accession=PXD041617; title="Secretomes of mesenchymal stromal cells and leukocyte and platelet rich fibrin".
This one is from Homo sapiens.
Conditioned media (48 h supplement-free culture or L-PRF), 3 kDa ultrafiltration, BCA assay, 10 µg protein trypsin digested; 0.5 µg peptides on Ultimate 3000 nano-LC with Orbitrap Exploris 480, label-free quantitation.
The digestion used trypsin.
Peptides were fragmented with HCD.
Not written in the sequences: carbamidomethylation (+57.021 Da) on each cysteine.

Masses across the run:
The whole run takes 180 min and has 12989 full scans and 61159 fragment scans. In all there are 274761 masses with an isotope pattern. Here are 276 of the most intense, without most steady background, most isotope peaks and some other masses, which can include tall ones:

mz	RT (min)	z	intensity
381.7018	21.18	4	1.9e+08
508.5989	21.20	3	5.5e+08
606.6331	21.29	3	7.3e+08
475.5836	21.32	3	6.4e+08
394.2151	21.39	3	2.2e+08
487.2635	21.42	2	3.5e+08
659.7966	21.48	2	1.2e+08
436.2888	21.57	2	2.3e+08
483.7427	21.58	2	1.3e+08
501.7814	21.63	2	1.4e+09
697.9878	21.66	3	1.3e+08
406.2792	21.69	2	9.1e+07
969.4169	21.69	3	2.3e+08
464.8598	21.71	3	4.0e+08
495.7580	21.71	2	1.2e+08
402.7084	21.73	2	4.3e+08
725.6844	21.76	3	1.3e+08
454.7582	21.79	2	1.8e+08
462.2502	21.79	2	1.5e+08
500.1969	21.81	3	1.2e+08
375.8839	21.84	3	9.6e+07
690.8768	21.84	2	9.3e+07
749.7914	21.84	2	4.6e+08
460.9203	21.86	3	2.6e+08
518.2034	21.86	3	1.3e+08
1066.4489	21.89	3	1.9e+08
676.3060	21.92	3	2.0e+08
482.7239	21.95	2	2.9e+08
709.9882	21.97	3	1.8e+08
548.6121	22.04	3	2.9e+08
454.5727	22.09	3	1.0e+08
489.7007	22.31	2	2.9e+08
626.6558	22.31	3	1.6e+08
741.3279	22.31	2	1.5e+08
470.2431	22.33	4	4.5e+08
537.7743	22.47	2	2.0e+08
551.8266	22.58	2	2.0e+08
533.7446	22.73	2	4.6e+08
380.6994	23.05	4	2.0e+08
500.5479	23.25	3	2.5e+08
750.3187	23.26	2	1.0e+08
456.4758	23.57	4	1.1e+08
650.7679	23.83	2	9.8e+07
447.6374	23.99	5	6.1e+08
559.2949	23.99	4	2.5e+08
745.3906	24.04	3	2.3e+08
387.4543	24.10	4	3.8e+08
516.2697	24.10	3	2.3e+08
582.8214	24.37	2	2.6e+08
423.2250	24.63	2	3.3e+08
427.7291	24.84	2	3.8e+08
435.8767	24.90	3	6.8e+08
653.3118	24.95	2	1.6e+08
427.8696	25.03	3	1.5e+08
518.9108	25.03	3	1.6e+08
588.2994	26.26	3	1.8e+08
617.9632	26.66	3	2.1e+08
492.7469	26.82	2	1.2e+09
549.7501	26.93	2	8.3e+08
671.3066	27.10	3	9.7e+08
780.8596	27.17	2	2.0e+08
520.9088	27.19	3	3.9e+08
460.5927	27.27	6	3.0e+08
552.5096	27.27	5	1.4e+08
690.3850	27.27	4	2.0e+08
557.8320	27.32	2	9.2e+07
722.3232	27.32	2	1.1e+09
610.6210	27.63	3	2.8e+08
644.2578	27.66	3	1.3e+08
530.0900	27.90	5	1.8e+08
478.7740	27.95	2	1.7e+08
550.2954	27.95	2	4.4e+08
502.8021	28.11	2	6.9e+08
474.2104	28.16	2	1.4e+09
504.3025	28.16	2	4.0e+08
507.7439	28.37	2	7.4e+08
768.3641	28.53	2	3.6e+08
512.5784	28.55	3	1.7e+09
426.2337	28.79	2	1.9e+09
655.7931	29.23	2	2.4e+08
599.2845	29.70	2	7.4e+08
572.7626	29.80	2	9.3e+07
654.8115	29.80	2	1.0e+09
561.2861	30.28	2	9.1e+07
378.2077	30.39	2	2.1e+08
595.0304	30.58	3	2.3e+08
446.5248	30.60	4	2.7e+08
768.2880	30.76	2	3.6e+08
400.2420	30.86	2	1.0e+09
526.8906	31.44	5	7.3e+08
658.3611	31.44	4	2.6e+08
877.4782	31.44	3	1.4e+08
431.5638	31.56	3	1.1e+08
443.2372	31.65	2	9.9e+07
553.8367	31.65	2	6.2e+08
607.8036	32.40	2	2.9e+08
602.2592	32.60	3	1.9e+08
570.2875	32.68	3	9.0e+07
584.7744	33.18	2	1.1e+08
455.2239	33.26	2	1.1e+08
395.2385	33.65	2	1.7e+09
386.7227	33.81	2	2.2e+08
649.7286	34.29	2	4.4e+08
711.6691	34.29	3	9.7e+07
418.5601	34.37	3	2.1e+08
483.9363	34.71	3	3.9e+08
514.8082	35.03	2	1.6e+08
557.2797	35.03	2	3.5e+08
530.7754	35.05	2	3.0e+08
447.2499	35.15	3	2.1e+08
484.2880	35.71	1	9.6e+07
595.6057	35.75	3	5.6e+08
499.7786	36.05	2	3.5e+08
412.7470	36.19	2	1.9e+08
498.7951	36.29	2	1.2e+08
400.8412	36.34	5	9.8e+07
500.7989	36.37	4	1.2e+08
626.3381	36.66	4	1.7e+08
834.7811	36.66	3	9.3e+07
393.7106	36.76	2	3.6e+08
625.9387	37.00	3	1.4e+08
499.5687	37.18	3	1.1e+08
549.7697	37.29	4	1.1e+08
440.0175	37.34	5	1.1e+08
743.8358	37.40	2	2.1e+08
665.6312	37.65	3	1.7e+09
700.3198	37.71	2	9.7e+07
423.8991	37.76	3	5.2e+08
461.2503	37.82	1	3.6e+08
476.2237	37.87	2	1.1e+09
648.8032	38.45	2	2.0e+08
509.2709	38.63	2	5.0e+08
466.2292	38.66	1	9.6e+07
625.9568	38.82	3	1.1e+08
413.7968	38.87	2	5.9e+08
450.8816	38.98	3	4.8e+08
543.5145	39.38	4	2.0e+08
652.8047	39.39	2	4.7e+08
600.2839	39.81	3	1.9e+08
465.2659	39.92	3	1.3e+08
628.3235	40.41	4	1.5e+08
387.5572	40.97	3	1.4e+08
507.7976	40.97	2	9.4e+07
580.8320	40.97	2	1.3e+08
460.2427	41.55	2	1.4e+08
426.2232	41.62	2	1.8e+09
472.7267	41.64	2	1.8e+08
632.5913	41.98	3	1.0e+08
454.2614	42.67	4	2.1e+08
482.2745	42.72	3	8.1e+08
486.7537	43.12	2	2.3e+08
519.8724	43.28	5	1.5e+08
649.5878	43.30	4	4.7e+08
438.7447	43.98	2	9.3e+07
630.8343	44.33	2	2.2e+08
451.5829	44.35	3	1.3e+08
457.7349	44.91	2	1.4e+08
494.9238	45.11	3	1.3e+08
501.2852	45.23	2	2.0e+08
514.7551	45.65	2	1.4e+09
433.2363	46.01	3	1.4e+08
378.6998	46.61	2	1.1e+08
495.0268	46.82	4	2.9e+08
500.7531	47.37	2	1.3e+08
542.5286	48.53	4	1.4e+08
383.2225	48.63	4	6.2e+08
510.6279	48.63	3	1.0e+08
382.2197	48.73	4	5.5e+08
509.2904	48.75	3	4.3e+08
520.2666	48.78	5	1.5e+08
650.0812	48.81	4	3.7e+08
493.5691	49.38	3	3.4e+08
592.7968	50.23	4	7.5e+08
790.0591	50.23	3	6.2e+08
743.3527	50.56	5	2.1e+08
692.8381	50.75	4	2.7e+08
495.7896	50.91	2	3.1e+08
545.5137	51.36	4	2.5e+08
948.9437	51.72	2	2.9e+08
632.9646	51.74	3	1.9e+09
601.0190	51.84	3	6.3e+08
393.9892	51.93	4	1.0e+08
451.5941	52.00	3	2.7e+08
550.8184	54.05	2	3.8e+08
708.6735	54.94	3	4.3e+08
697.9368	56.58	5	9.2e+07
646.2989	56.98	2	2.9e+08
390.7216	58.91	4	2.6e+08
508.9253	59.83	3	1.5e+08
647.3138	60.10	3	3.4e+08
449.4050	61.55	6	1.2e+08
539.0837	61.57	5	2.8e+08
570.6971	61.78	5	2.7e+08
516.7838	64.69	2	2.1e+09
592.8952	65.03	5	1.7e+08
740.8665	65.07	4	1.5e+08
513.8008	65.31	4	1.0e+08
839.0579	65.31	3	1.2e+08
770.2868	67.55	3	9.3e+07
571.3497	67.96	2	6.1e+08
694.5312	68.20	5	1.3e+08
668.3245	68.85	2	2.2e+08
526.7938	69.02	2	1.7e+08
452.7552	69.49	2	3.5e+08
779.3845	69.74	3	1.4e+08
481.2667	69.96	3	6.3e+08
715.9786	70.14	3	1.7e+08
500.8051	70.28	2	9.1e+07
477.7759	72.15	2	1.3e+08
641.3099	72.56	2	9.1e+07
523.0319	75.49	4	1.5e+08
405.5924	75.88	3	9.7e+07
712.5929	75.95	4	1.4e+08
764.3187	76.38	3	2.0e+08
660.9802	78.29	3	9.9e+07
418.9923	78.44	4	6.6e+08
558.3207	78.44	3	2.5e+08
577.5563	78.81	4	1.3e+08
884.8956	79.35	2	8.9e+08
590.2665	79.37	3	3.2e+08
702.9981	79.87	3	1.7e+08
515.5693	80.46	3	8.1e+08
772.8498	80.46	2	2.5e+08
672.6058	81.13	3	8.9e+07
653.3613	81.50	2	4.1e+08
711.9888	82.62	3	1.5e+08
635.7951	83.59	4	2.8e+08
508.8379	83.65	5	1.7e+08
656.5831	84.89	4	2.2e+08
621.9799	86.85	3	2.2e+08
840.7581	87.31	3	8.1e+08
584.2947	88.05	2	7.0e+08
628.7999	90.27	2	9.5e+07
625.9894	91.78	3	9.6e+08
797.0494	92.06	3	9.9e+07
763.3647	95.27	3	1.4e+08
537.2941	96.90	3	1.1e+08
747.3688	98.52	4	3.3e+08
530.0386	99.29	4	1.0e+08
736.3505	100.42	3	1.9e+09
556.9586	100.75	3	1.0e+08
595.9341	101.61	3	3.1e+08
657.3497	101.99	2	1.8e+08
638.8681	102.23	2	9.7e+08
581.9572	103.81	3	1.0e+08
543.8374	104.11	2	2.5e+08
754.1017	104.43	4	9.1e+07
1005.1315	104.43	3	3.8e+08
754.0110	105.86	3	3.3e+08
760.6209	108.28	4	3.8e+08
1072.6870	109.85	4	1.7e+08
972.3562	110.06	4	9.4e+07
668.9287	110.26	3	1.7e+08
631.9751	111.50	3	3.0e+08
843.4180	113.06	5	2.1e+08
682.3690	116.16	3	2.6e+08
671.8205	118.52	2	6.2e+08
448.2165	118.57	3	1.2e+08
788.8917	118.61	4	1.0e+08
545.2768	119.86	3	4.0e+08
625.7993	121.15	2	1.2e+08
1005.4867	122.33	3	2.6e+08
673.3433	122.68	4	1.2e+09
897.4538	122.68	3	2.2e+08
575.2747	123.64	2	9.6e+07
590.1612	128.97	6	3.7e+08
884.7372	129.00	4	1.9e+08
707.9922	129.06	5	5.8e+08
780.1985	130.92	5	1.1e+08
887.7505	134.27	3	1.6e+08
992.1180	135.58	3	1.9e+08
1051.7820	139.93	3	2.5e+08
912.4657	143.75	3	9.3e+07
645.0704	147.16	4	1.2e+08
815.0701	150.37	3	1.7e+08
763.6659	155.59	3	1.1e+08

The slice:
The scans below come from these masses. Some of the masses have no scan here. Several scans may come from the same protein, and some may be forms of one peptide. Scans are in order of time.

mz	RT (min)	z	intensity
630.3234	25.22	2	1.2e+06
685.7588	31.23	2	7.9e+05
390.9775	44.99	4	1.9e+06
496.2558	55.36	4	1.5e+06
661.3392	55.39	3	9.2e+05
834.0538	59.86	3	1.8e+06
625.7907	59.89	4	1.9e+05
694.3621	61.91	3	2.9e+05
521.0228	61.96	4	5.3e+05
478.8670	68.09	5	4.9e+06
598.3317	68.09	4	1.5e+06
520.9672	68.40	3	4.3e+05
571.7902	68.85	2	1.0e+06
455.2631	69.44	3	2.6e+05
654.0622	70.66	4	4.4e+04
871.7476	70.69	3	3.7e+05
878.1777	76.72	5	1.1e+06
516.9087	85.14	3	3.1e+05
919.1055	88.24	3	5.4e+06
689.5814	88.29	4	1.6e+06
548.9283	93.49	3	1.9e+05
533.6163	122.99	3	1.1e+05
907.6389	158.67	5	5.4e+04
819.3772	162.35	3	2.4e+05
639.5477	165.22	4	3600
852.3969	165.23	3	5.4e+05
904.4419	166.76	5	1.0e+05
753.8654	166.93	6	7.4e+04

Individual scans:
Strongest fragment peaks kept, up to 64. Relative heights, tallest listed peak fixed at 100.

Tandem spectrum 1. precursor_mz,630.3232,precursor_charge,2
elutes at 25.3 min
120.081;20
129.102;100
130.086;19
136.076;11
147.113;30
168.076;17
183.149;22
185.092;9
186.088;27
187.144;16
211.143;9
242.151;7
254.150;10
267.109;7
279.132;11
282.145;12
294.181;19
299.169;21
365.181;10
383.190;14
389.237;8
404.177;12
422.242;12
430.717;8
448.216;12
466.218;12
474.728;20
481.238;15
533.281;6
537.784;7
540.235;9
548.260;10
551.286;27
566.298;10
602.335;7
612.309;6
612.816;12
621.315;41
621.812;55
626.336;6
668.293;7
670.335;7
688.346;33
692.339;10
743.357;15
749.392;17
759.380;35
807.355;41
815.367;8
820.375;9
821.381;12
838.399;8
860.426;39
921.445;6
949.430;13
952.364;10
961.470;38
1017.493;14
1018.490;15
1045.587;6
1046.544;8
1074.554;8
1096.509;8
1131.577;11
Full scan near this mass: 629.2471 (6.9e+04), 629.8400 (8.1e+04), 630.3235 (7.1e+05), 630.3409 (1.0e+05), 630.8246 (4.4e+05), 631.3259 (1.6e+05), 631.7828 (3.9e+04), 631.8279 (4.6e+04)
Peaks accounted for: imm(F) (120.081); y1-H2O (129.102); y1-NH3 (130.086); y1 (147.113); b2-H2O (168.076); b2 (186.088); internal HE (267.109); b3-NH3 (282.145); y2 (294.181); b3 (299.169); b4-NH3 (383.190); y3 (422.242); y7++ (430.717); b9-H2O++ (474.728); y8++ (481.238); y4-H2O (533.281); y9++ (537.784); b10-H2O++ (548.260); y4 (551.286); y10++ (566.298); precursor-H2O++ (621.315); precursor-NH3++ (621.812); y5-H2O (670.335); y5 (688.346); b7-NH3 (692.339); y6 (759.380); b8-NH3 (821.381); b8 (838.399); y7 (860.426); b9-NH3 (949.430); y8 (961.470); y9 (1074.554); b10-NH3 (1096.509); y10 (1131.577)
Sequences that fit:
* QGLTTAHEQFK [99%]

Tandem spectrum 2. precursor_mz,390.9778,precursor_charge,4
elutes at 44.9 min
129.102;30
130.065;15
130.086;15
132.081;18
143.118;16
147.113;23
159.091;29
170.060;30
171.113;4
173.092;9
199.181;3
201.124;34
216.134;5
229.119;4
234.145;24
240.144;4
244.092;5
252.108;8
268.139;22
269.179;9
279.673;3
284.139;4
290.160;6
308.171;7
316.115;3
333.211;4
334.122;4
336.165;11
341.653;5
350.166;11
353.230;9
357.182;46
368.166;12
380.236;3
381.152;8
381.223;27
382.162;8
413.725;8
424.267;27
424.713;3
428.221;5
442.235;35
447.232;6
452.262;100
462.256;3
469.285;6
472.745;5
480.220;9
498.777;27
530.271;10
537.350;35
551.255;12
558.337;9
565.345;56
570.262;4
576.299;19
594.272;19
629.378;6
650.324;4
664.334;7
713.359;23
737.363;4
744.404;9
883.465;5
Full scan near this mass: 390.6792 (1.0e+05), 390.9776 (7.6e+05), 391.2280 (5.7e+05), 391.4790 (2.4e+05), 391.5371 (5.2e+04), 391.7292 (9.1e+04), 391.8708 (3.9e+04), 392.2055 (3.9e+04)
Peaks accounted for: y1-H2O (129.102); y1-NH3 (130.086); internal LG-CO (143.118); y1 (147.113); internal LG (171.113); internal EV-CO (201.124); y2-H2O (216.134); internal EV (229.119); y2 (234.145); a2 (240.144); internal NE (244.092); internal HN (252.108); b2 (268.139); internal GIH (308.171); y3 (333.211); a3 (353.230); y6++ (357.182); internal HNE (381.152); b3 (381.223); y7++ (413.725); a4 (424.267); y8++ (442.235); b4 (452.262); y4 (462.256); internal HNEV (480.220); y9++ (498.777); a5 (537.350); b5 (565.345); y5 (576.299); y6 (713.359); y8 (883.465)
Sequences that fit:
* (-18.01)-ERLAILGIHNEVSK [65%]

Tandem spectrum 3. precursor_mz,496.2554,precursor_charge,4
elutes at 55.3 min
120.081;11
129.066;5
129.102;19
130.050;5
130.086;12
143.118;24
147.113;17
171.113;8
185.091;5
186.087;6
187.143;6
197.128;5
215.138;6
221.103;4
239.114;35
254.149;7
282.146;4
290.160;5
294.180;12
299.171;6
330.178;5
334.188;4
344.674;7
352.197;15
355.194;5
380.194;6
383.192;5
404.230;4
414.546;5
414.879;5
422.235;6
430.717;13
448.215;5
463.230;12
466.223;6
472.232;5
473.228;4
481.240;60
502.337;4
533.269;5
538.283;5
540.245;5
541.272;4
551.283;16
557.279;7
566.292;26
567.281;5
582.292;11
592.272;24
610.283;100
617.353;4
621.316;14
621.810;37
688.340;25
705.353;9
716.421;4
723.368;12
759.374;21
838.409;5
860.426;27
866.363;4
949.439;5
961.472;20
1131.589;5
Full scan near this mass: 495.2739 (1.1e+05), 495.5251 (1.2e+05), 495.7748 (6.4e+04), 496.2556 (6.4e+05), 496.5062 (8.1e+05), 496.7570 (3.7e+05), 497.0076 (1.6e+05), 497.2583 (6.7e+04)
Compared with scan 1, the neutral mass is about 722.36 Da heavier. Shared peaks include that scan's y4, y5, y6, y7, y7++, y8, y10 and y10++.
Peaks accounted for: imm(F) (120.081); y1-H2O (129.102); y1-NH3 (130.086); internal GL-CO (143.118); y1 (147.113); internal GL (171.113); internal QG (186.087); internal TI-CO (187.143); internal TI-H2O (197.128); internal TI (215.138); b2-H2O (221.103); b2 (239.114); y2 (294.180); internal IQG (299.171); b3-H2O (334.188); y5++ (344.674); b3 (352.197); y6++ (380.194); y3-H2O (404.230); y3 (422.235); y7++ (430.717); b4-H2O (463.230); y8-H2O++ (472.232); b4 (481.240); y4-H2O (533.269); y4 (551.283); y10++ (566.292); a5 (582.292); b5-H2O (592.272); b5 (610.283); y11-H2O++ (621.316); y11-NH3++ (621.810); y5 (688.340); b6-H2O (705.353); b6 (723.368); y6 (759.374); y7 (860.426); y8 (961.472); y10 (1131.589)
Sequences that fit:
* HTIEEIQGLTTAHEQFK [99%]

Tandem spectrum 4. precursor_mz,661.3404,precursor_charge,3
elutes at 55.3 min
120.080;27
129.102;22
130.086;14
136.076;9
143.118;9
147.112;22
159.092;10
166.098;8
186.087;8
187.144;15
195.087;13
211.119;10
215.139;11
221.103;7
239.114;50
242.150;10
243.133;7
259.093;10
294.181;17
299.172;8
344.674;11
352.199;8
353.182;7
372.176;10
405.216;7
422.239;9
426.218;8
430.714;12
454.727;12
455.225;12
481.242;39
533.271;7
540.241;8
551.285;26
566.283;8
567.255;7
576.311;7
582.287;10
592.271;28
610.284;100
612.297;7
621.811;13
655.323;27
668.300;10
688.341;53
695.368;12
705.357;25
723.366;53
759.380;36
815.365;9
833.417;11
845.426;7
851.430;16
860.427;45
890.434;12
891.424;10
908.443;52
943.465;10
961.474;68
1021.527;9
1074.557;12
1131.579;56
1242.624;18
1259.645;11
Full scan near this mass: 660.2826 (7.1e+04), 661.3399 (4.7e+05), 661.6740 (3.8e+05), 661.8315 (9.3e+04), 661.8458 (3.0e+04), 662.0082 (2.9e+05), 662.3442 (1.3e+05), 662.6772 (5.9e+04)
Same neutral mass as scan 3, at another charge and at about the same time. The peaks in common include that scan's y4, y5, y5++, y6, y7, y7++, y8 and y10.
Peaks accounted for: imm(F) (120.080); y1-H2O (129.102); y1-NH3 (130.086); y1 (147.112); internal QG (186.087); internal TI-CO (187.144); a2 (211.119); internal TI (215.139); b2-H2O (221.103); b2 (239.114); internal IQ (242.150); internal IE (243.133); internal EE (259.093); y2 (294.181); internal IQG (299.172); y5++ (344.674); b3 (352.199); b6-H2O++ (353.182); internal IEE (372.176); y3-NH3 (405.216); y3 (422.239); b7++ (426.218); y7++ (430.714); b8++ (454.727); b8++ iso1 (455.225); b4 (481.242); y4-H2O (533.271); y4 (551.285); a5 (582.287); b5-H2O (592.271); b5 (610.284); y11-NH3++ (621.811); y5 (688.341); a6 (695.368); b6-H2O (705.357); b6 (723.366); y6 (759.380); b7-H2O (833.417); b7 (851.430); y7 (860.427); b8-H2O (890.434); b8-NH3 (891.424); b8 (908.443); y8-H2O (943.465); y8 (961.474); b9 (1021.527); y9 (1074.557); y10 (1131.579); y11-NH3 (1242.624); y11 (1259.645)
Sequences that fit:
* HTIEEIQGLTTAHEQFK [99%]

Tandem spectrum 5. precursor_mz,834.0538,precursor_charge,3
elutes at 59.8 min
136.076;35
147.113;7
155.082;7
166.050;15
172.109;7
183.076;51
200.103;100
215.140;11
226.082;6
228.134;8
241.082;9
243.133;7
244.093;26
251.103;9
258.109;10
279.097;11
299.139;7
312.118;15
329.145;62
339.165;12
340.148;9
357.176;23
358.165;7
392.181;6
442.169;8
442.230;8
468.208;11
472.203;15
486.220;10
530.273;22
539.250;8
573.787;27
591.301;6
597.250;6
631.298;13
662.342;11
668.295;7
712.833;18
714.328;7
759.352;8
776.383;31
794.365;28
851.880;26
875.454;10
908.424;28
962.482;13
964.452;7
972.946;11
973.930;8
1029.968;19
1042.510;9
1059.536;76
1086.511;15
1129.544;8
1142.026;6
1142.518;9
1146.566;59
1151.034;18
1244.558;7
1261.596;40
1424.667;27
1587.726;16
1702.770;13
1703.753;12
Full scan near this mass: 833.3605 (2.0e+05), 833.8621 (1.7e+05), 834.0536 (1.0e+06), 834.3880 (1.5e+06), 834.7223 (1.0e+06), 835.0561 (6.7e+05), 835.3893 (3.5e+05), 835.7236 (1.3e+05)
Peaks accounted for: imm(Y) (136.076); y1 (147.113); a2 (172.109); b2-NH3 (183.076); b2 (200.103); internal EL-CO (215.140); internal NE-H2O (226.082); internal LN (228.134); internal EL (243.133); internal NE (244.093); internal DY-CO (251.103); internal QE (258.109); internal DY (279.097); b3-NH3 (312.118); b3 (329.145); internal ELN-H2O (339.165); internal ELN (357.176); internal LDY (392.181); b4 (442.230); internal NELD (472.203); internal ELNE (486.220); y9++ (530.273); b5-NH3 (539.250); y10++ (573.787); y4 (591.301); y11++ (631.298); y5 (662.342); b6-NH3 (668.295); y12++ (712.833); y6-NH3 (759.352); y6 (776.383); y13++ (794.365); y14++ (851.880); y7 (875.454); y15++ (908.424); y8 (962.482); y16++ (972.946); y17++ (1029.968); y9-NH3 (1042.510); y9 (1059.536); y18++ (1086.511); y10-NH3 (1129.544); y19-H2O++ (1142.026); y19-NH3++ (1142.518); y10 (1146.566); y19++ (1151.034); y11-NH3 (1244.558); y11 (1261.596); y12 (1424.667); y13 (1587.726); y14 (1702.770)
Sequences that fit:
* AQELNELDYYDSPSVNARCQK [99%]

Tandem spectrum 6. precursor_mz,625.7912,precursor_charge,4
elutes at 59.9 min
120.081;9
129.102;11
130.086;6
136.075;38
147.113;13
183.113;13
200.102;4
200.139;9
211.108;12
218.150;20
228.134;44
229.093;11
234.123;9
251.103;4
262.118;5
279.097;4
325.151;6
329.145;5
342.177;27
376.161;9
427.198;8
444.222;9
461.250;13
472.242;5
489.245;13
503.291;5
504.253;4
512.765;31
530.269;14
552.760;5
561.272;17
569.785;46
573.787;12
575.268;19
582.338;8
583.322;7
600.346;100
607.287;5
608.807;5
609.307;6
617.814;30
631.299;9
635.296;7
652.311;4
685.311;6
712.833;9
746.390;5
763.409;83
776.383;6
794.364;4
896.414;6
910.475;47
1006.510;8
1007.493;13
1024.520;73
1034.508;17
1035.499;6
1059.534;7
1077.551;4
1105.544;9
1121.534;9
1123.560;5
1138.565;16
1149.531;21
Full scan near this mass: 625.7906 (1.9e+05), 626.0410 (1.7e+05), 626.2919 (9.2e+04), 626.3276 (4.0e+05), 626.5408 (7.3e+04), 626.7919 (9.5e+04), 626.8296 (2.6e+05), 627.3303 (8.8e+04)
The same neutral mass as scan 5, in a different charge state and at about the same time. The peaks in common include that scan's y1, y6, y9, y9++, y10++, y11++, y12++ and y13++.
Peaks accounted for: y1-H2O (129.102); y1-NH3 (130.086); imm(Y) (136.075); y1 (147.113); b2 (200.102); b3 (329.145); y9++ (530.269); y10++ (573.787); y11++ (631.299); b6 (685.311); y12++ (712.833); y6 (776.383); y13++ (794.364); y9 (1059.534)
Sequences that fit:
* AQELNELDYYDSPSVNARCQK [90%]

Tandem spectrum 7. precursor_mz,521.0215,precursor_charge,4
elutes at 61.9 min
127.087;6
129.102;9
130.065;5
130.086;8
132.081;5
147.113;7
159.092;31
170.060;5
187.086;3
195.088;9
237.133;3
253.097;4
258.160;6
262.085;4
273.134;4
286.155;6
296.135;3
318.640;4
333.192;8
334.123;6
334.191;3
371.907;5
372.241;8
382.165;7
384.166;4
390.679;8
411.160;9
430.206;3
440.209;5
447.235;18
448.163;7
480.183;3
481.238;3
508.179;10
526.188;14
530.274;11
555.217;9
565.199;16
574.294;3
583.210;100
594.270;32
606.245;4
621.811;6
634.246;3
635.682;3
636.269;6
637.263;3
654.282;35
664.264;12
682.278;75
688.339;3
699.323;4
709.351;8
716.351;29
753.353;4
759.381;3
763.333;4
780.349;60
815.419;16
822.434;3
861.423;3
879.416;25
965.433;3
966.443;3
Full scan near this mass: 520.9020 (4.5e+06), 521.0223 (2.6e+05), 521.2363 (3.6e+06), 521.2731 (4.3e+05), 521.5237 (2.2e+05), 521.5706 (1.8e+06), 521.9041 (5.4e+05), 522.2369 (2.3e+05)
Against scan 4, this peptide measures about 99.06 Da heavier. Shared peaks include scan 4's y1, y5 and y6. Shifted by that mass: scan 4's b5 to 709.351 (b6 here), b6 to 822.434 (b7 here).
Peaks accounted for: y1-H2O (129.102); y1-NH3 (130.086); y1 (147.113); b2 (237.133); y8++ (481.238); y11-NH3++ (621.811); y5 (688.339); b6 (709.351); y6 (759.381); b7 (822.434)
Sequences that fit:
* VHTIEEIQGLTTAHEQFK [85%]

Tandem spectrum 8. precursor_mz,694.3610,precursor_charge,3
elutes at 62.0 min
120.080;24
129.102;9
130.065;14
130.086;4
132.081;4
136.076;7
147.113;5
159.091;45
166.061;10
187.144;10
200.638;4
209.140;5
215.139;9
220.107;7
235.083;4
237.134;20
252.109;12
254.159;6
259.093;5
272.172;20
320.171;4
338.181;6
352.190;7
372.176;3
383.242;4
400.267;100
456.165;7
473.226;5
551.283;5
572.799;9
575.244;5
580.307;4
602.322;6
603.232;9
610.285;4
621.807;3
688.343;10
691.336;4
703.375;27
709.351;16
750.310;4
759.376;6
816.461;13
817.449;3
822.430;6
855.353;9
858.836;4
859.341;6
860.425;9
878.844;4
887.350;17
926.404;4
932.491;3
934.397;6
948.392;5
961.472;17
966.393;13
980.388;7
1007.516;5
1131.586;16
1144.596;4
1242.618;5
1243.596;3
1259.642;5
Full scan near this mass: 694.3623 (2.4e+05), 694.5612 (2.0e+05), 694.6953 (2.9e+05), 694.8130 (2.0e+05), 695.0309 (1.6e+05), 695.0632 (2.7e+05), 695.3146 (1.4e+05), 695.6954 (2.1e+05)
The same neutral mass as scan 7, in a different charge state and at about the same time. Recurring here: that scan's b2, b6, b7, y1, y5 and y6.
Peaks accounted for: imm(F) (120.080); y1-H2O (129.102); y1-NH3 (130.086); y1 (147.113); a2 (209.140); b2 (237.134); b3-H2O (320.171); b3 (338.181); internal IEE (372.176); internal TIEE (473.226); y4 (551.283); b5 (580.307); b11-H2O++ (602.322); y11-NH3++ (621.807); y5 (688.343); b6-H2O (691.336); b6 (709.351); y6 (759.376); b7 (822.430); y7 (860.425); b8-H2O (932.491); y8 (961.472); b9 (1007.516); y10 (1131.586); y11-NH3 (1242.618); y11 (1259.642)
Sequences that fit:
* VHTIEEIQGLTTAHEQFK [99%]

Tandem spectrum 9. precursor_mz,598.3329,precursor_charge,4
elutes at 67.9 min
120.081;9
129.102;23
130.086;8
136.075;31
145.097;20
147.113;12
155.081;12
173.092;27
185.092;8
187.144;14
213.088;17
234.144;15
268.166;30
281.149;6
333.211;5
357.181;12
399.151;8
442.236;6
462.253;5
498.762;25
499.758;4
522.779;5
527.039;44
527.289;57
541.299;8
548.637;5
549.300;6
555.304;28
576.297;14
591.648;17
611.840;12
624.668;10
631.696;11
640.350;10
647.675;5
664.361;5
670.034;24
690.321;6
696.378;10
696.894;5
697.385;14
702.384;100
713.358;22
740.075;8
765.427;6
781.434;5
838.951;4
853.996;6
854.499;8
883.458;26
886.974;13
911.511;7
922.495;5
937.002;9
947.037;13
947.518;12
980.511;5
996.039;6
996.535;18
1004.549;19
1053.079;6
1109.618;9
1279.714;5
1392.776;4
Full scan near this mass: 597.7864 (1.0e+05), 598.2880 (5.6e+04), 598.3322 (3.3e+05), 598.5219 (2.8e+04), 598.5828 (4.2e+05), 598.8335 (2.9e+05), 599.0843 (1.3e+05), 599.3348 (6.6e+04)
Peaks accounted for: y1-H2O (129.102); y1-NH3 (130.086); a2 (145.097); y1 (147.113); b2-H2O (155.081); b2 (173.092); internal PD-CO (185.092); internal PD (213.088); y2 (234.144); b3-H2O (268.166); y3 (333.211); y6++ (357.181); internal PDAD (399.151); y8++ (442.236); y4 (462.253); y19++++ (527.039); y19++++ iso1 (527.289); y5 (576.297); y17+++ (631.696); y18+++ (670.034); y19+++ (702.384); y6 (713.358); y20+++ (740.075); y14-NH3++ (781.434); y15++ (853.996); y15++ iso1 (854.499); y8 (883.458); y16++ (911.511); y17++ (947.037); y18-NH3++ (996.039); y9 (996.535); y18++ (1004.549); y19++ (1053.079); y10 (1109.618)
Sequences that fit:
* ATLPDADKERLAILGIHNEVSK [99%]

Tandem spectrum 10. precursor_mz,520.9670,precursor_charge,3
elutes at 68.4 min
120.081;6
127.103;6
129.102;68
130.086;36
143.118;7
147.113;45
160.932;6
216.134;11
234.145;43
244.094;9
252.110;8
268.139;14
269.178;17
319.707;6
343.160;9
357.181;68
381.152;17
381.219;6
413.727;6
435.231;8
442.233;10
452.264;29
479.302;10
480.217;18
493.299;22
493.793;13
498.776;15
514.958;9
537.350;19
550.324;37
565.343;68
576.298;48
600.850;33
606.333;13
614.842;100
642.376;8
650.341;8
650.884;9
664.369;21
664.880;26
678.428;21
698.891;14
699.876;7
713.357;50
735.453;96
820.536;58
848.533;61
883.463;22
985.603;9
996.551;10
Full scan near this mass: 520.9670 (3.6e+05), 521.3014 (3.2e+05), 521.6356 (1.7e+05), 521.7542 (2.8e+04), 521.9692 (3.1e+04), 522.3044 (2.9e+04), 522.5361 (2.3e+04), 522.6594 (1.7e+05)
Peaks accounted for: none
Sequences that fit: no confident match

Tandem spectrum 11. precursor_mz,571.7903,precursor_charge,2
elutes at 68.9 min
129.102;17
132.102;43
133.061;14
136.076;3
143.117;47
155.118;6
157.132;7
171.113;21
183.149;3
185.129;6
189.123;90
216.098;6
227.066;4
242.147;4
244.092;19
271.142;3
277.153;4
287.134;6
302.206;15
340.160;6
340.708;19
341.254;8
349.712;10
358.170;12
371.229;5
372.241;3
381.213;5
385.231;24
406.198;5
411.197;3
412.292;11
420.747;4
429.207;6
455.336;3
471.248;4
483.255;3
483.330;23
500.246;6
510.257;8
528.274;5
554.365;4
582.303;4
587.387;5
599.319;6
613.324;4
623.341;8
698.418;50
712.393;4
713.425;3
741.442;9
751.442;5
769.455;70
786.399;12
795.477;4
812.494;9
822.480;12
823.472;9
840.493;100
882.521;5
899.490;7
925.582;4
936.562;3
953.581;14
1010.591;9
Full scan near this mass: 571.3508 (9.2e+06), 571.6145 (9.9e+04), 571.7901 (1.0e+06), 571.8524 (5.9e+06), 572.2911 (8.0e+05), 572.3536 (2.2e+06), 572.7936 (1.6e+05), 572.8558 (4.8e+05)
Peaks accounted for: y1-H2O (129.102); imm(Y) (136.076); a2 (216.098); b2-NH3 (227.066); b2 (244.092); y3 (381.213); y4 (510.257); y5 (623.341); y6 (786.399); y7 (899.490)
Sequences that fit:
* DQLYLEYAK [85%]

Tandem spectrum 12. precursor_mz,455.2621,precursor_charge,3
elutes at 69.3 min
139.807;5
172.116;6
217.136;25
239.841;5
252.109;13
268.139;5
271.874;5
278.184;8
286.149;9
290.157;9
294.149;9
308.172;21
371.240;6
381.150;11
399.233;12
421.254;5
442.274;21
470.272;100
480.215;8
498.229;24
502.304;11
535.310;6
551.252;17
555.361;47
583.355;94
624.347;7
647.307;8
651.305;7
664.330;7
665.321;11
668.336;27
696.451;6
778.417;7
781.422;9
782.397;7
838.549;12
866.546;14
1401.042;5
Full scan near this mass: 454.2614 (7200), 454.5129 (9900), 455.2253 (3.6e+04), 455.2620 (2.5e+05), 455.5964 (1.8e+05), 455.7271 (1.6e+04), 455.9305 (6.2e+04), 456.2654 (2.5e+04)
Peaks accounted for: internal HN (252.109); b2-H2O (268.139); b2 (286.149); internal GIH (308.172); a3 (371.240); internal HNE (381.150); b3 (399.233); internal LGIH (421.254); a4 (442.274); b4 (470.272); y4-H2O (480.215); y4 (498.229); b9++ (502.304); a5 (555.361); b5 (583.355); y6-NH3 (651.305); y6 (668.336); y7 (781.422); a8 (838.549); b8 (866.546)
Sequences that fit:
* ERLAILGIHNEV [99%]

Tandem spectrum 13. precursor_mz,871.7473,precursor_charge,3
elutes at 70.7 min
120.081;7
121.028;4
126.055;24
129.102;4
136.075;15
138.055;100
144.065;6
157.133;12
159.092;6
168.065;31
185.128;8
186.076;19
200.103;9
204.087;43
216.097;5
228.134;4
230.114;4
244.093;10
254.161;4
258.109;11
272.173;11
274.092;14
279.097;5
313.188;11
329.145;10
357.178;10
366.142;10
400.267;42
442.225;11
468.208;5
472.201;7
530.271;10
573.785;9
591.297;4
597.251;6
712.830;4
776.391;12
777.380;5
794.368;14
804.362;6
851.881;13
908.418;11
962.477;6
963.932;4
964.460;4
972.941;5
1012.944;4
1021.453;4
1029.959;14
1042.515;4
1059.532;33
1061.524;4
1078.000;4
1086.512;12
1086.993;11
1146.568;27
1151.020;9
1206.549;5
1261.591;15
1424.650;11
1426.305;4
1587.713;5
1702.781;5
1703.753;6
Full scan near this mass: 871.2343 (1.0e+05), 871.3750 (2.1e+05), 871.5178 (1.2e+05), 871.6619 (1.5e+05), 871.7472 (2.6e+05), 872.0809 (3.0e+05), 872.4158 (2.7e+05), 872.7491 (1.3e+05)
Relative to scan 5, this peptide measures about 113.08 Da heavier. Recurring here: that scan's y13, y13++, y14++, y15++, y16++, y17++, y18++ and y19++. Shifted by that mass: scan 5's b2 to 313.188 (b3 here), b3 to 442.225 (b4 here).
Peaks accounted for: y1-H2O (129.102); imm(Y) (136.075); a2 (157.133); b2 (185.128); b3 (313.188); internal AQE (329.145); internal ELN (357.178); b4 (442.225); internal NELD (472.201); y9++ (530.271); y10++ (573.785); y4 (591.297); y12++ (712.830); y6 (776.391); y13++ (794.368); y14++ (851.881); y15++ (908.418); y8 (962.477); y16-H2O++ (963.932); y16++ (972.941); y17-NH3++ (1021.453); y17++ (1029.959); y9-NH3 (1042.515); y9 (1059.532); y18-NH3++ (1078.000); y18++ (1086.512); y10 (1146.568); y19++ (1151.020); y20-NH3++ (1206.549); y11 (1261.591); y12 (1424.650); y13 (1587.713)
Sequences that fit:
* IAQELNELDYYDSPSVNARCQK [99%]

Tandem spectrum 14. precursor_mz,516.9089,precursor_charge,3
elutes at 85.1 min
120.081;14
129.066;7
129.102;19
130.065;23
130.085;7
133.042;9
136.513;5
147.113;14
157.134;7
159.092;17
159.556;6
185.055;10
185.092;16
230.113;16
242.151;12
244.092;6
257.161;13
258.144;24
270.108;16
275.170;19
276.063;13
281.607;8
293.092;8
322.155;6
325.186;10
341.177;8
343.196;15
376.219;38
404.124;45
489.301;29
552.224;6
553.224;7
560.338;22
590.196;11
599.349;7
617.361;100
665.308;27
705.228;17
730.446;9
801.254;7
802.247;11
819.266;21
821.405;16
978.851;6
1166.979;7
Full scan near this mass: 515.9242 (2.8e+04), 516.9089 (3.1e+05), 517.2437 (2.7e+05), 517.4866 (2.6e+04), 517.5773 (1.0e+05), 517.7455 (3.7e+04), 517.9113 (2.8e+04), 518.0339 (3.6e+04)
Peaks accounted for: internal GA (129.066); y1-H2O (129.102); y1-NH3 (130.085); a1 (133.042); y1 (147.113); imm(W) (159.092); internal TQ (230.113); internal LGA (242.151); internal DQ (244.092); y2-H2O (257.161); y2-NH3 (258.144); y2 (275.170); b2 (276.063); internal LTQ-H2O (325.186); internal LTQ (343.196); y3 (376.219); b3 (404.124); y4 (489.301); y5 (560.338); b4 (590.196); y6-H2O (599.349); y6 (617.361); b5 (705.228); y7 (730.446); b6-H2O (801.254); b6-NH3 (802.247); b6 (819.266)
Sequences that fit:
* CDQWDNLGALTQK [99%]

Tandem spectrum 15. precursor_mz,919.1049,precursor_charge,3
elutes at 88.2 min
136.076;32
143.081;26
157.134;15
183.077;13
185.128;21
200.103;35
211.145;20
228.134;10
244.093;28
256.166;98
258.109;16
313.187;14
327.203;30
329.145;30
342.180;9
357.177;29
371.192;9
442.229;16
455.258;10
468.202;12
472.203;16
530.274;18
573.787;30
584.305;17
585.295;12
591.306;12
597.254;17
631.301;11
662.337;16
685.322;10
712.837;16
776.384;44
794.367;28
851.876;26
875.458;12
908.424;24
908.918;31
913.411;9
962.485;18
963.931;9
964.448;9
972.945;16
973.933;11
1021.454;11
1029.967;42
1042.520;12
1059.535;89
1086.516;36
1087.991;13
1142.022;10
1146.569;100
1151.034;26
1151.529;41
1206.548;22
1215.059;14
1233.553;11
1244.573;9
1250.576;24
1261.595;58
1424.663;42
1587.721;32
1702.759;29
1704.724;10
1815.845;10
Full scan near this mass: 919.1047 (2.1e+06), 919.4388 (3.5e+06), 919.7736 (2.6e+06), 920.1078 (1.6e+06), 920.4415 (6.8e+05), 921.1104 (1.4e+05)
Against scan 13, the neutral mass is about 142.07 Da heavier. Recurring here: scan 13's y13, y13++, y14++, y15++, y16++, y17++, y18++ and y19++. Shifted by that mass: scan 13's b2 to 327.203 (b4 here), b3 to 455.258 (b5 here), b4 to 584.305 (b6 here).
Peaks accounted for: imm(Y) (136.076); b2 (143.081); internal AI-CO (157.134); internal AI (185.128); internal AQ (200.103); internal LN (228.134); internal NE (244.093); b3 (256.166); internal QE (258.109); internal IAQ (313.187); b4 (327.203); internal AQE (329.145); internal ELN (357.177); internal QEL (371.192); internal IAQE (442.229); b5 (455.258); internal NELD (472.203); y9++ (530.274); y10++ (573.787); b6 (584.305); y4 (591.306); y11++ (631.301); y5 (662.337); y12++ (712.837); y6 (776.384); y13++ (794.367); y14++ (851.876); y7 (875.458); y15++ (908.424); y15++ iso1 (908.918); y8 (962.485); y16-H2O++ (963.931); y16++ (972.945); y17-NH3++ (1021.454); y17++ (1029.967); y9-NH3 (1042.520); y9 (1059.535); y18++ (1086.516); y19-H2O++ (1142.022); y10 (1146.569); y19++ (1151.034); y19++ iso1 (1151.529); y20-NH3++ (1206.548); y20++ (1215.059); y11-NH3 (1244.573); y21++ (1250.576); y11 (1261.595); y12 (1424.663); y13 (1587.721); y14 (1702.759); y15 (1815.845)
Sequences that fit:
* AAIAQELNELDYYDSPSVNARCQK [99%]

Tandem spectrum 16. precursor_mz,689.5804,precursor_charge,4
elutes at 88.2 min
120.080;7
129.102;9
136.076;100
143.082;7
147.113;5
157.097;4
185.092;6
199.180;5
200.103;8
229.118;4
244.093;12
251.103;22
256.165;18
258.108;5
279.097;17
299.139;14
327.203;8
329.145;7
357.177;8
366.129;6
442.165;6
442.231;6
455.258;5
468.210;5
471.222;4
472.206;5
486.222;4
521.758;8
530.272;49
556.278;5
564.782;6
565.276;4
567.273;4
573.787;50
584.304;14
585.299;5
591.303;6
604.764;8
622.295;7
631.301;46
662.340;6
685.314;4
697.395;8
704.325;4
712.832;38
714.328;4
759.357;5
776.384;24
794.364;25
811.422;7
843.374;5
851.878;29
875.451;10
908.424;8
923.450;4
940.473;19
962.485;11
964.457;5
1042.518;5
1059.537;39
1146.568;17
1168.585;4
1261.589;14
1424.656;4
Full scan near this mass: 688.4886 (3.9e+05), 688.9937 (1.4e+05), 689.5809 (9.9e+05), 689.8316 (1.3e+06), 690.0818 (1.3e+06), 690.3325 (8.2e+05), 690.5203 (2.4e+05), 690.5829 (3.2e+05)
The same neutral mass as scan 15, in a different charge state and at about the same time. Shared peaks include scan 15's y10++, y11, y11++, y12, y12++, y13++, y14++ and y15++.
Peaks accounted for: y1-H2O (129.102); imm(Y) (136.076); b2 (143.082); y1 (147.113); internal SP-CO (157.097); internal SP (185.092); internal AQ (200.103); internal LD (229.118); internal NE (244.093); internal DY-CO (251.103); b3 (256.165); internal QE (258.108); internal DY (279.097); b4 (327.203); internal AQE (329.145); internal ELN (357.177); internal YDS (366.129); internal IAQE (442.231); b5 (455.258); internal NELD (472.206); internal ELNE (486.222); y9-NH3++ (521.758); y9++ (530.272); y10-H2O++ (564.782); y10-NH3++ (565.276); b6-NH3 (567.273); y10++ (573.787); b6 (584.304); y4 (591.303); y11-H2O++ (622.295); y11++ (631.301); y5 (662.340); y12-NH3++ (704.325); y12++ (712.832); y6-NH3 (759.357); y6 (776.384); y13++ (794.364); y14++ (851.878); y7 (875.451); y15++ (908.424); b9-NH3 (923.450); b9 (940.473); y8 (962.485); y9-NH3 (1042.518); y9 (1059.537); y10 (1146.568); b11 (1168.585); y11 (1261.589); y12 (1424.656)
Sequences that fit:
* AAIAQELNELDYYDSPSVNARCQK [99%]

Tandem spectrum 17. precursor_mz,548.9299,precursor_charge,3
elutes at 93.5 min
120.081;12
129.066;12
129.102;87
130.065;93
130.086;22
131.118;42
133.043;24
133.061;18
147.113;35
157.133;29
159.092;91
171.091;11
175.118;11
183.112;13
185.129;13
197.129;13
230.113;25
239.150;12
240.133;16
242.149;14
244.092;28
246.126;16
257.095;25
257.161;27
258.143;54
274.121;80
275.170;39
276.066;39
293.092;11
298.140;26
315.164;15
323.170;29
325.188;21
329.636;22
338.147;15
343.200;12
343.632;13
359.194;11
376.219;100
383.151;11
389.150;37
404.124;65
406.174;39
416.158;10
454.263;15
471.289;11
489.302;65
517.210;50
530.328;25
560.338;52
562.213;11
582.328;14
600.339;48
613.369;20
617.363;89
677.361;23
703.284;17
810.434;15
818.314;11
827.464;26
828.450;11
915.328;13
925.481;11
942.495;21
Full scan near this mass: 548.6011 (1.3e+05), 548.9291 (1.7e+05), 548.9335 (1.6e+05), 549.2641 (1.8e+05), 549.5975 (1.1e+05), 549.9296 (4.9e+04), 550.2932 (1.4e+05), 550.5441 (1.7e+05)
Against scan 14, this peptide measures about 96.06 Da heavier. The peaks in common include scan 14's y1, y2, y3, y4, y5 and y6. Moved by the same mass: scan 14's b6 to 915.328 (b7 here).
Peaks accounted for: internal GA (129.066); y1-H2O (129.102); y1-NH3 (130.086); imm(C(cam)) (133.043); y1 (147.113); internal AL-CO (157.133); imm(W) (159.092); internal AL (185.129); internal TQ (230.113); internal LGA (242.149); internal DQ (244.092); a2 (246.126); y2-H2O (257.161); y2-NH3 (258.143); b2 (274.121); y2 (275.170); internal CD (276.066); internal LTQ-H2O (325.188); internal LTQ (343.200); y3-NH3 (359.194); y3 (376.219); b3 (389.150); internal CDQ (404.124); y4-H2O (471.289); y4 (489.302); b4 (517.210); y5 (560.338); y6-NH3 (600.339); y6 (617.363); b5 (703.284); y8-NH3 (810.434); b6 (818.314); y8 (827.464); b7 (915.328); y9 (942.495)
Sequences that fit:
* ICDQWDN(-17.03)LGALTQK [75%]

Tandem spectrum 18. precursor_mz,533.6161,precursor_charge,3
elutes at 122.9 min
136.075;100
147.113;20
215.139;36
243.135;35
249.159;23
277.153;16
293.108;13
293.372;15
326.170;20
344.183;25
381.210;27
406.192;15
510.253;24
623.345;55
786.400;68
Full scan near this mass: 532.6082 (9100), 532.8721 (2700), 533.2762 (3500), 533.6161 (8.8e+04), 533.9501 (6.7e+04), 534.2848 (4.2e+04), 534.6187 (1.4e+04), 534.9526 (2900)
Against scan 11, this peptide measures about 456.26 Da heavier. Recurring here: that scan's y3, y4, y5 and y6.
Peaks accounted for: imm(Y) (136.075); y1 (147.113); a2 (215.139); b2 (243.135); internal LY-CO (249.159); internal LY (277.153); b3-H2O (326.170); b3 (344.183); y3 (381.210); y4 (510.253); y5 (623.345); y6 (786.400)
Sequences that fit:
* LETIDQLYLEYAK [99%]

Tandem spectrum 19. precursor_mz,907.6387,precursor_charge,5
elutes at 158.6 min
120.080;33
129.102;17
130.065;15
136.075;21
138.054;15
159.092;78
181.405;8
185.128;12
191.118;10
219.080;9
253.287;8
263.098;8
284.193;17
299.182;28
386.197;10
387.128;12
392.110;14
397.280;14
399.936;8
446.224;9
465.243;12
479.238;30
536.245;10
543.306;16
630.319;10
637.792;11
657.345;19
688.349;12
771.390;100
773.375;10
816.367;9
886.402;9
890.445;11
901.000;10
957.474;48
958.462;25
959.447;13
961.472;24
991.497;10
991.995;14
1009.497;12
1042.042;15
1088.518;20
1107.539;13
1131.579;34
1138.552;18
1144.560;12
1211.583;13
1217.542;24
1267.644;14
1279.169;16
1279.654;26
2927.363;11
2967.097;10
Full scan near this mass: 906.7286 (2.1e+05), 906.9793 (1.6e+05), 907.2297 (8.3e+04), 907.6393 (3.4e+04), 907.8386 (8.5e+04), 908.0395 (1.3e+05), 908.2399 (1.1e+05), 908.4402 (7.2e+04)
Compared with scan 8, the neutral mass is about 2453.10 Da heavier. Shared peaks include that scan's y5, y8 and y10.
Peaks accounted for: imm(F) (120.080); y1-H2O (129.102); imm(W) (159.092); internal AM(+15.99) (219.080); b3 (299.182); b7++ (386.197); internal M(+15.99)ED (392.110); b8++ (479.238); b9-NH3++ (536.245); b5 (543.306); y11++ (630.319); b11++ (637.792); b6 (657.345); y5 (688.349); b7 (771.390); b8 (957.474); y8 (961.472); y17++ (991.497); y17++ iso1 (991.995); b9 (1088.518); y10 (1131.579); b10 (1217.542); y22++ (1279.169)
Sequences that fit:
* RAAPFNNWMEGAM(+15.99)EDLQDTFIVHTIEEIQGLTTAHEQFK [90%]

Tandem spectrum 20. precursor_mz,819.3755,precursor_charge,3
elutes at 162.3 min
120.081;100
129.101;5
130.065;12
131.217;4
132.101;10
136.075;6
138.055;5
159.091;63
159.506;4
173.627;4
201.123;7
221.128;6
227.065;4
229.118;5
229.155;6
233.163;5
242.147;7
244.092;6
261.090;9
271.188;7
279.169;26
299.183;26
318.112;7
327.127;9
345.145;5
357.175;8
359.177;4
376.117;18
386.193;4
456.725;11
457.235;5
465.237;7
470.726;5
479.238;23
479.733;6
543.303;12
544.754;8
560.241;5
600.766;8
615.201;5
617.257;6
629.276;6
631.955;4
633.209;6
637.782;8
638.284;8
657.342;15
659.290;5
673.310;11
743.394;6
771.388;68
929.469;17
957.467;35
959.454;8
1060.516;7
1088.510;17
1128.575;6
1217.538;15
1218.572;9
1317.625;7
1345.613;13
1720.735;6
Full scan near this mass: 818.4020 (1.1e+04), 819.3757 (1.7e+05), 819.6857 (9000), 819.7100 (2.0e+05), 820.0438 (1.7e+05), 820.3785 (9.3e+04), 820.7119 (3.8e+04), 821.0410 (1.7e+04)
Relative to scan 19, this peptide measures about 2078.05 Da lighter. The peaks in common include scan 19's b6, b7, b7++, b8, b8++, b9, b10 and b11++.
Peaks accounted for: imm(F) (120.081); y1 (132.101); imm(W) (159.091); internal DL-CO (201.123); internal DL (229.118); internal LQ (242.147); internal QD (244.092); internal ME (261.090); a3 (271.188); y2 (279.169); b3 (299.183); internal MEG (318.112); internal DLQ (357.175); internal MED (376.117); b7++ (386.193); b8-NH3++ (470.726); b8++ (479.238); b5 (543.303); b9++ (544.754); b10-NH3++ (600.766); b11-NH3++ (629.276); b11++ (637.782); b11++ iso1 (638.284); b6 (657.342); internal PFNNW (659.290); b12++ (673.310); a7 (743.394); b7 (771.388); a8 (929.469); b8 (957.467); a9 (1060.516); b9 (1088.510); b10 (1217.538); b12 (1345.613); b15 (1720.735)
Sequences that fit:
* RAAPFNNWMEGAMEDLQDTFI [99%]

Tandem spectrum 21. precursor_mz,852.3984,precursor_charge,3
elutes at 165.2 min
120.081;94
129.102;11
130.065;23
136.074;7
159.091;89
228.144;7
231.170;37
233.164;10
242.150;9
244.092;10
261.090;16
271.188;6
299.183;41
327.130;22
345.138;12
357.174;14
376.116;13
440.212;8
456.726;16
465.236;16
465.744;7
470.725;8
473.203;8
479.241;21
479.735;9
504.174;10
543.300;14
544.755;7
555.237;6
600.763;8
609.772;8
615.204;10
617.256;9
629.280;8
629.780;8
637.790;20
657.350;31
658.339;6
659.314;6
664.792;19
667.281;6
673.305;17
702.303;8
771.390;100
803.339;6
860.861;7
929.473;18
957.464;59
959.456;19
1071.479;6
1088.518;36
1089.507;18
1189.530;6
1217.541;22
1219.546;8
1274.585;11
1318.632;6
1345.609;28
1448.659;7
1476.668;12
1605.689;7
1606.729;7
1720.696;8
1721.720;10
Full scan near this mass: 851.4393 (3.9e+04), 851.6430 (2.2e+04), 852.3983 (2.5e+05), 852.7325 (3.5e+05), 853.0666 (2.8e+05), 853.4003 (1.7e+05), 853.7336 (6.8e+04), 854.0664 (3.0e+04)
Against scan 20, this peptide measures about 99.07 Da heavier. The peaks in common include that scan's b8, b8++, b9, b9++, b10, b11++, b12 and b12++. Moved by the same mass: that scan's y1 to 231.170 (y2 here).
Peaks accounted for: imm(F) (120.081); imm(W) (159.091); b2 (228.144); y2 (231.170); internal LQ (242.150); internal QD (244.092); internal ME (261.090); a3 (271.188); b3 (299.183); internal QDT-H2O (327.130); internal QDT (345.138); internal DLQ (357.174); internal MED (376.116); b8-NH3++ (470.725); b8++ (479.241); b5 (543.300); b9++ (544.755); b10-NH3++ (600.763); b11-NH3++ (629.280); b11-NH3++ iso1 (629.780); b11++ (637.790); b6 (657.350); b12-NH3++ (664.792); b12++ (673.305); b7 (771.390); b14++ (803.339); b15++ (860.861); a8 (929.473); b8 (957.464); b9-NH3 (1071.479); b9 (1088.518); b10 (1217.541); b21++ (1219.546); b11 (1274.585); b12 (1345.609); a13 (1448.659); b13 (1476.668); b14 (1605.689); b15 (1720.696)
Sequences that fit:
* RAAPFNNWMEGAMEDLQDTFIV [99%]

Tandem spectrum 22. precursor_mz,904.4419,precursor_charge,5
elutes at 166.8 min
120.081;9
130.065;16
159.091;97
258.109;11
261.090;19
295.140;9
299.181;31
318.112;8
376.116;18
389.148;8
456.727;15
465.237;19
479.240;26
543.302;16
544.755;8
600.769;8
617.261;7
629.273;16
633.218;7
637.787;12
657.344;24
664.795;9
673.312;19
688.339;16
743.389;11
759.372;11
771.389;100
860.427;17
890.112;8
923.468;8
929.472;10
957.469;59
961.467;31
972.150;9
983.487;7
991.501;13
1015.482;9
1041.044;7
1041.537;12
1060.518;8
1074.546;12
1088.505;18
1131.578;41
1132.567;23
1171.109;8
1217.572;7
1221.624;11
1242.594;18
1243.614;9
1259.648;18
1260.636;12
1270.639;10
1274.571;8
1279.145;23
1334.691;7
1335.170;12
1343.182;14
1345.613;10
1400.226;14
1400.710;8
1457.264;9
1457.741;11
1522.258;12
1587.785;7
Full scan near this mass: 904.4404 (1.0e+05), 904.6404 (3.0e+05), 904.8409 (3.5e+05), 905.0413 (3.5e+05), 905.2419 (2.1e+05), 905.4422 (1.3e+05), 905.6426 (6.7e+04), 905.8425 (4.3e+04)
Compared with scan 19, the neutral mass is about 15.98 Da lighter. The peaks in common include that scan's b8++, b9, b11++, y5, y8, y10, y17++ and y22++.
Peaks accounted for: imm(F) (120.081); imm(W) (159.091); internal EQ (258.109); internal ME (261.090); b3 (299.181); internal MEG (318.112); internal MED (376.116); internal MEGA (389.148); b8++ (479.240); b5 (543.302); b9++ (544.755); b10-NH3++ (600.769); b11-NH3++ (629.273); b11++ (637.787); b6 (657.344); b12-NH3++ (664.795); b12++ (673.312); y5 (688.339); a7 (743.389); y6 (759.372); b7 (771.389); y7 (860.427); a8 (929.472); b8 (957.469); y8 (961.467); y17++ (991.501); y18++ (1041.044); y18++ iso1 (1041.537); a9 (1060.518); y9 (1074.546); b9 (1088.505); y10 (1131.578); y20++ (1171.109); b10 (1217.572); y21++ (1221.624); y11-NH3 (1242.594); y11 (1259.648); y22-NH3++ (1270.639); b11 (1274.571); y22++ (1279.145); y23++ (1343.182); b12 (1345.613)
Sequences that fit:
* RAAPFNNWMEGAMEDLQDTFIVHTIEEIQGLTTAHEQFK [99%]

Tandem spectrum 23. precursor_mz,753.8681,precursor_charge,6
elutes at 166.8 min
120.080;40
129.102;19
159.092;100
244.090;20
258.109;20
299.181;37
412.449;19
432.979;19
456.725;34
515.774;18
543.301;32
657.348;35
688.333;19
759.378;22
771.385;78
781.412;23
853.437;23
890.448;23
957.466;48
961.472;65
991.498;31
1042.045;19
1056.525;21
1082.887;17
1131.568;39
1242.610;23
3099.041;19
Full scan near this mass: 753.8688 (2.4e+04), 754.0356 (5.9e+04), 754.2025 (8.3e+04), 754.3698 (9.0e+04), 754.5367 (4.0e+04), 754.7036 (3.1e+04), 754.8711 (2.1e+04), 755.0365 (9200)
Same neutral mass as scan 22, at another charge and at about the same time. Shared peaks include that scan's b6, b7, b8, y5, y6, y8, y10 and y17++.
Peaks accounted for: imm(F) (120.080); y1-H2O (129.102); imm(W) (159.092); internal QD (244.090); internal EQ (258.109); b3 (299.181); b5 (543.301); b6 (657.348); y5 (688.333); y6 (759.378); b7 (771.385); b8 (957.466); y8 (961.472); y17++ (991.498); y10 (1131.568); y11-NH3 (1242.610)
Sequences that fit:
* RAAPFNNWMEGAMEDLQDTFIVHTIEEIQGLTTAHEQFK [90%]

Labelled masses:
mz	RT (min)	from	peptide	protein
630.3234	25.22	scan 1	QGLTTAHEQFK	ACTN1
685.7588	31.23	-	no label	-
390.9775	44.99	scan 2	(-18.01)-ERLAILGIHNEVSK (uncertain)	ACTN1, if the peptide is right
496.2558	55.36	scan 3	HTIEEIQGLTTAHEQFK	ACTN1
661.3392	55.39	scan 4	HTIEEIQGLTTAHEQFK	ACTN1
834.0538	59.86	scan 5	AQELNELDYYDSPSVNARCQK	ACTN1
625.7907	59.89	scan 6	AQELNELDYYDSPSVNARCQK	ACTN1
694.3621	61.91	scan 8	VHTIEEIQGLTTAHEQFK	ACTN1
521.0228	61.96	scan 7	VHTIEEIQGLTTAHEQFK	ACTN1
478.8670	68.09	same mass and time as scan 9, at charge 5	ATLPDADKERLAILGIHNEVSK	ACTN1
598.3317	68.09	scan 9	ATLPDADKERLAILGIHNEVSK	ACTN1
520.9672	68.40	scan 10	no label	-
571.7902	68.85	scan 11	DQLYLEYAK	ACTN1
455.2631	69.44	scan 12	ERLAILGIHNEV	ACTN1
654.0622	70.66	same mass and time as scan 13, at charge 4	IAQELNELDYYDSPSVNARCQK	ACTN1
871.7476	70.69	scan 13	IAQELNELDYYDSPSVNARCQK	ACTN1
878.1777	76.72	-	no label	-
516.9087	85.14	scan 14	CDQWDNLGALTQK	ACTN1
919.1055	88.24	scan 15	AAIAQELNELDYYDSPSVNARCQK	ACTN1
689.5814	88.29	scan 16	AAIAQELNELDYYDSPSVNARCQK	ACTN1
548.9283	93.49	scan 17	ICDQWDN(-17.03)LGALTQK (uncertain)	ACTN1, if the peptide is right
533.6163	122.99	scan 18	LETIDQLYLEYAK	ACTN1
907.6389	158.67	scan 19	RAAPFNNWMEGAM(+15.99)EDLQDTFIVHTIEEIQGLTTAHEQFK	ACTN1
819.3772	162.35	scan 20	RAAPFNNWMEGAMEDLQDTFI	ACTN1
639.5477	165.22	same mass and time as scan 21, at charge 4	RAAPFNNWMEGAMEDLQDTFIV	ACTN1
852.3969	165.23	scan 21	RAAPFNNWMEGAMEDLQDTFIV	ACTN1
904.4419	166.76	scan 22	RAAPFNNWMEGAMEDLQDTFIVHTIEEIQGLTTAHEQFK	ACTN1
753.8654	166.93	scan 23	RAAPFNNWMEGAMEDLQDTFIVHTIEEIQGLTTAHEQFK	ACTN1

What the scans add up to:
- Scans 1, 3, 4, 5, 6, 7, 8, 9, 11, 12, 13, 14, 15, 16, 18, 19, 20, 21, 22 and 23: 14 peptides of Alpha-actinin-1 (ACTN1, P12814). These scans cover residues 455-478, 480-492 and 504-577 of its 892 residues. Scans 2 and 17 may belong here too.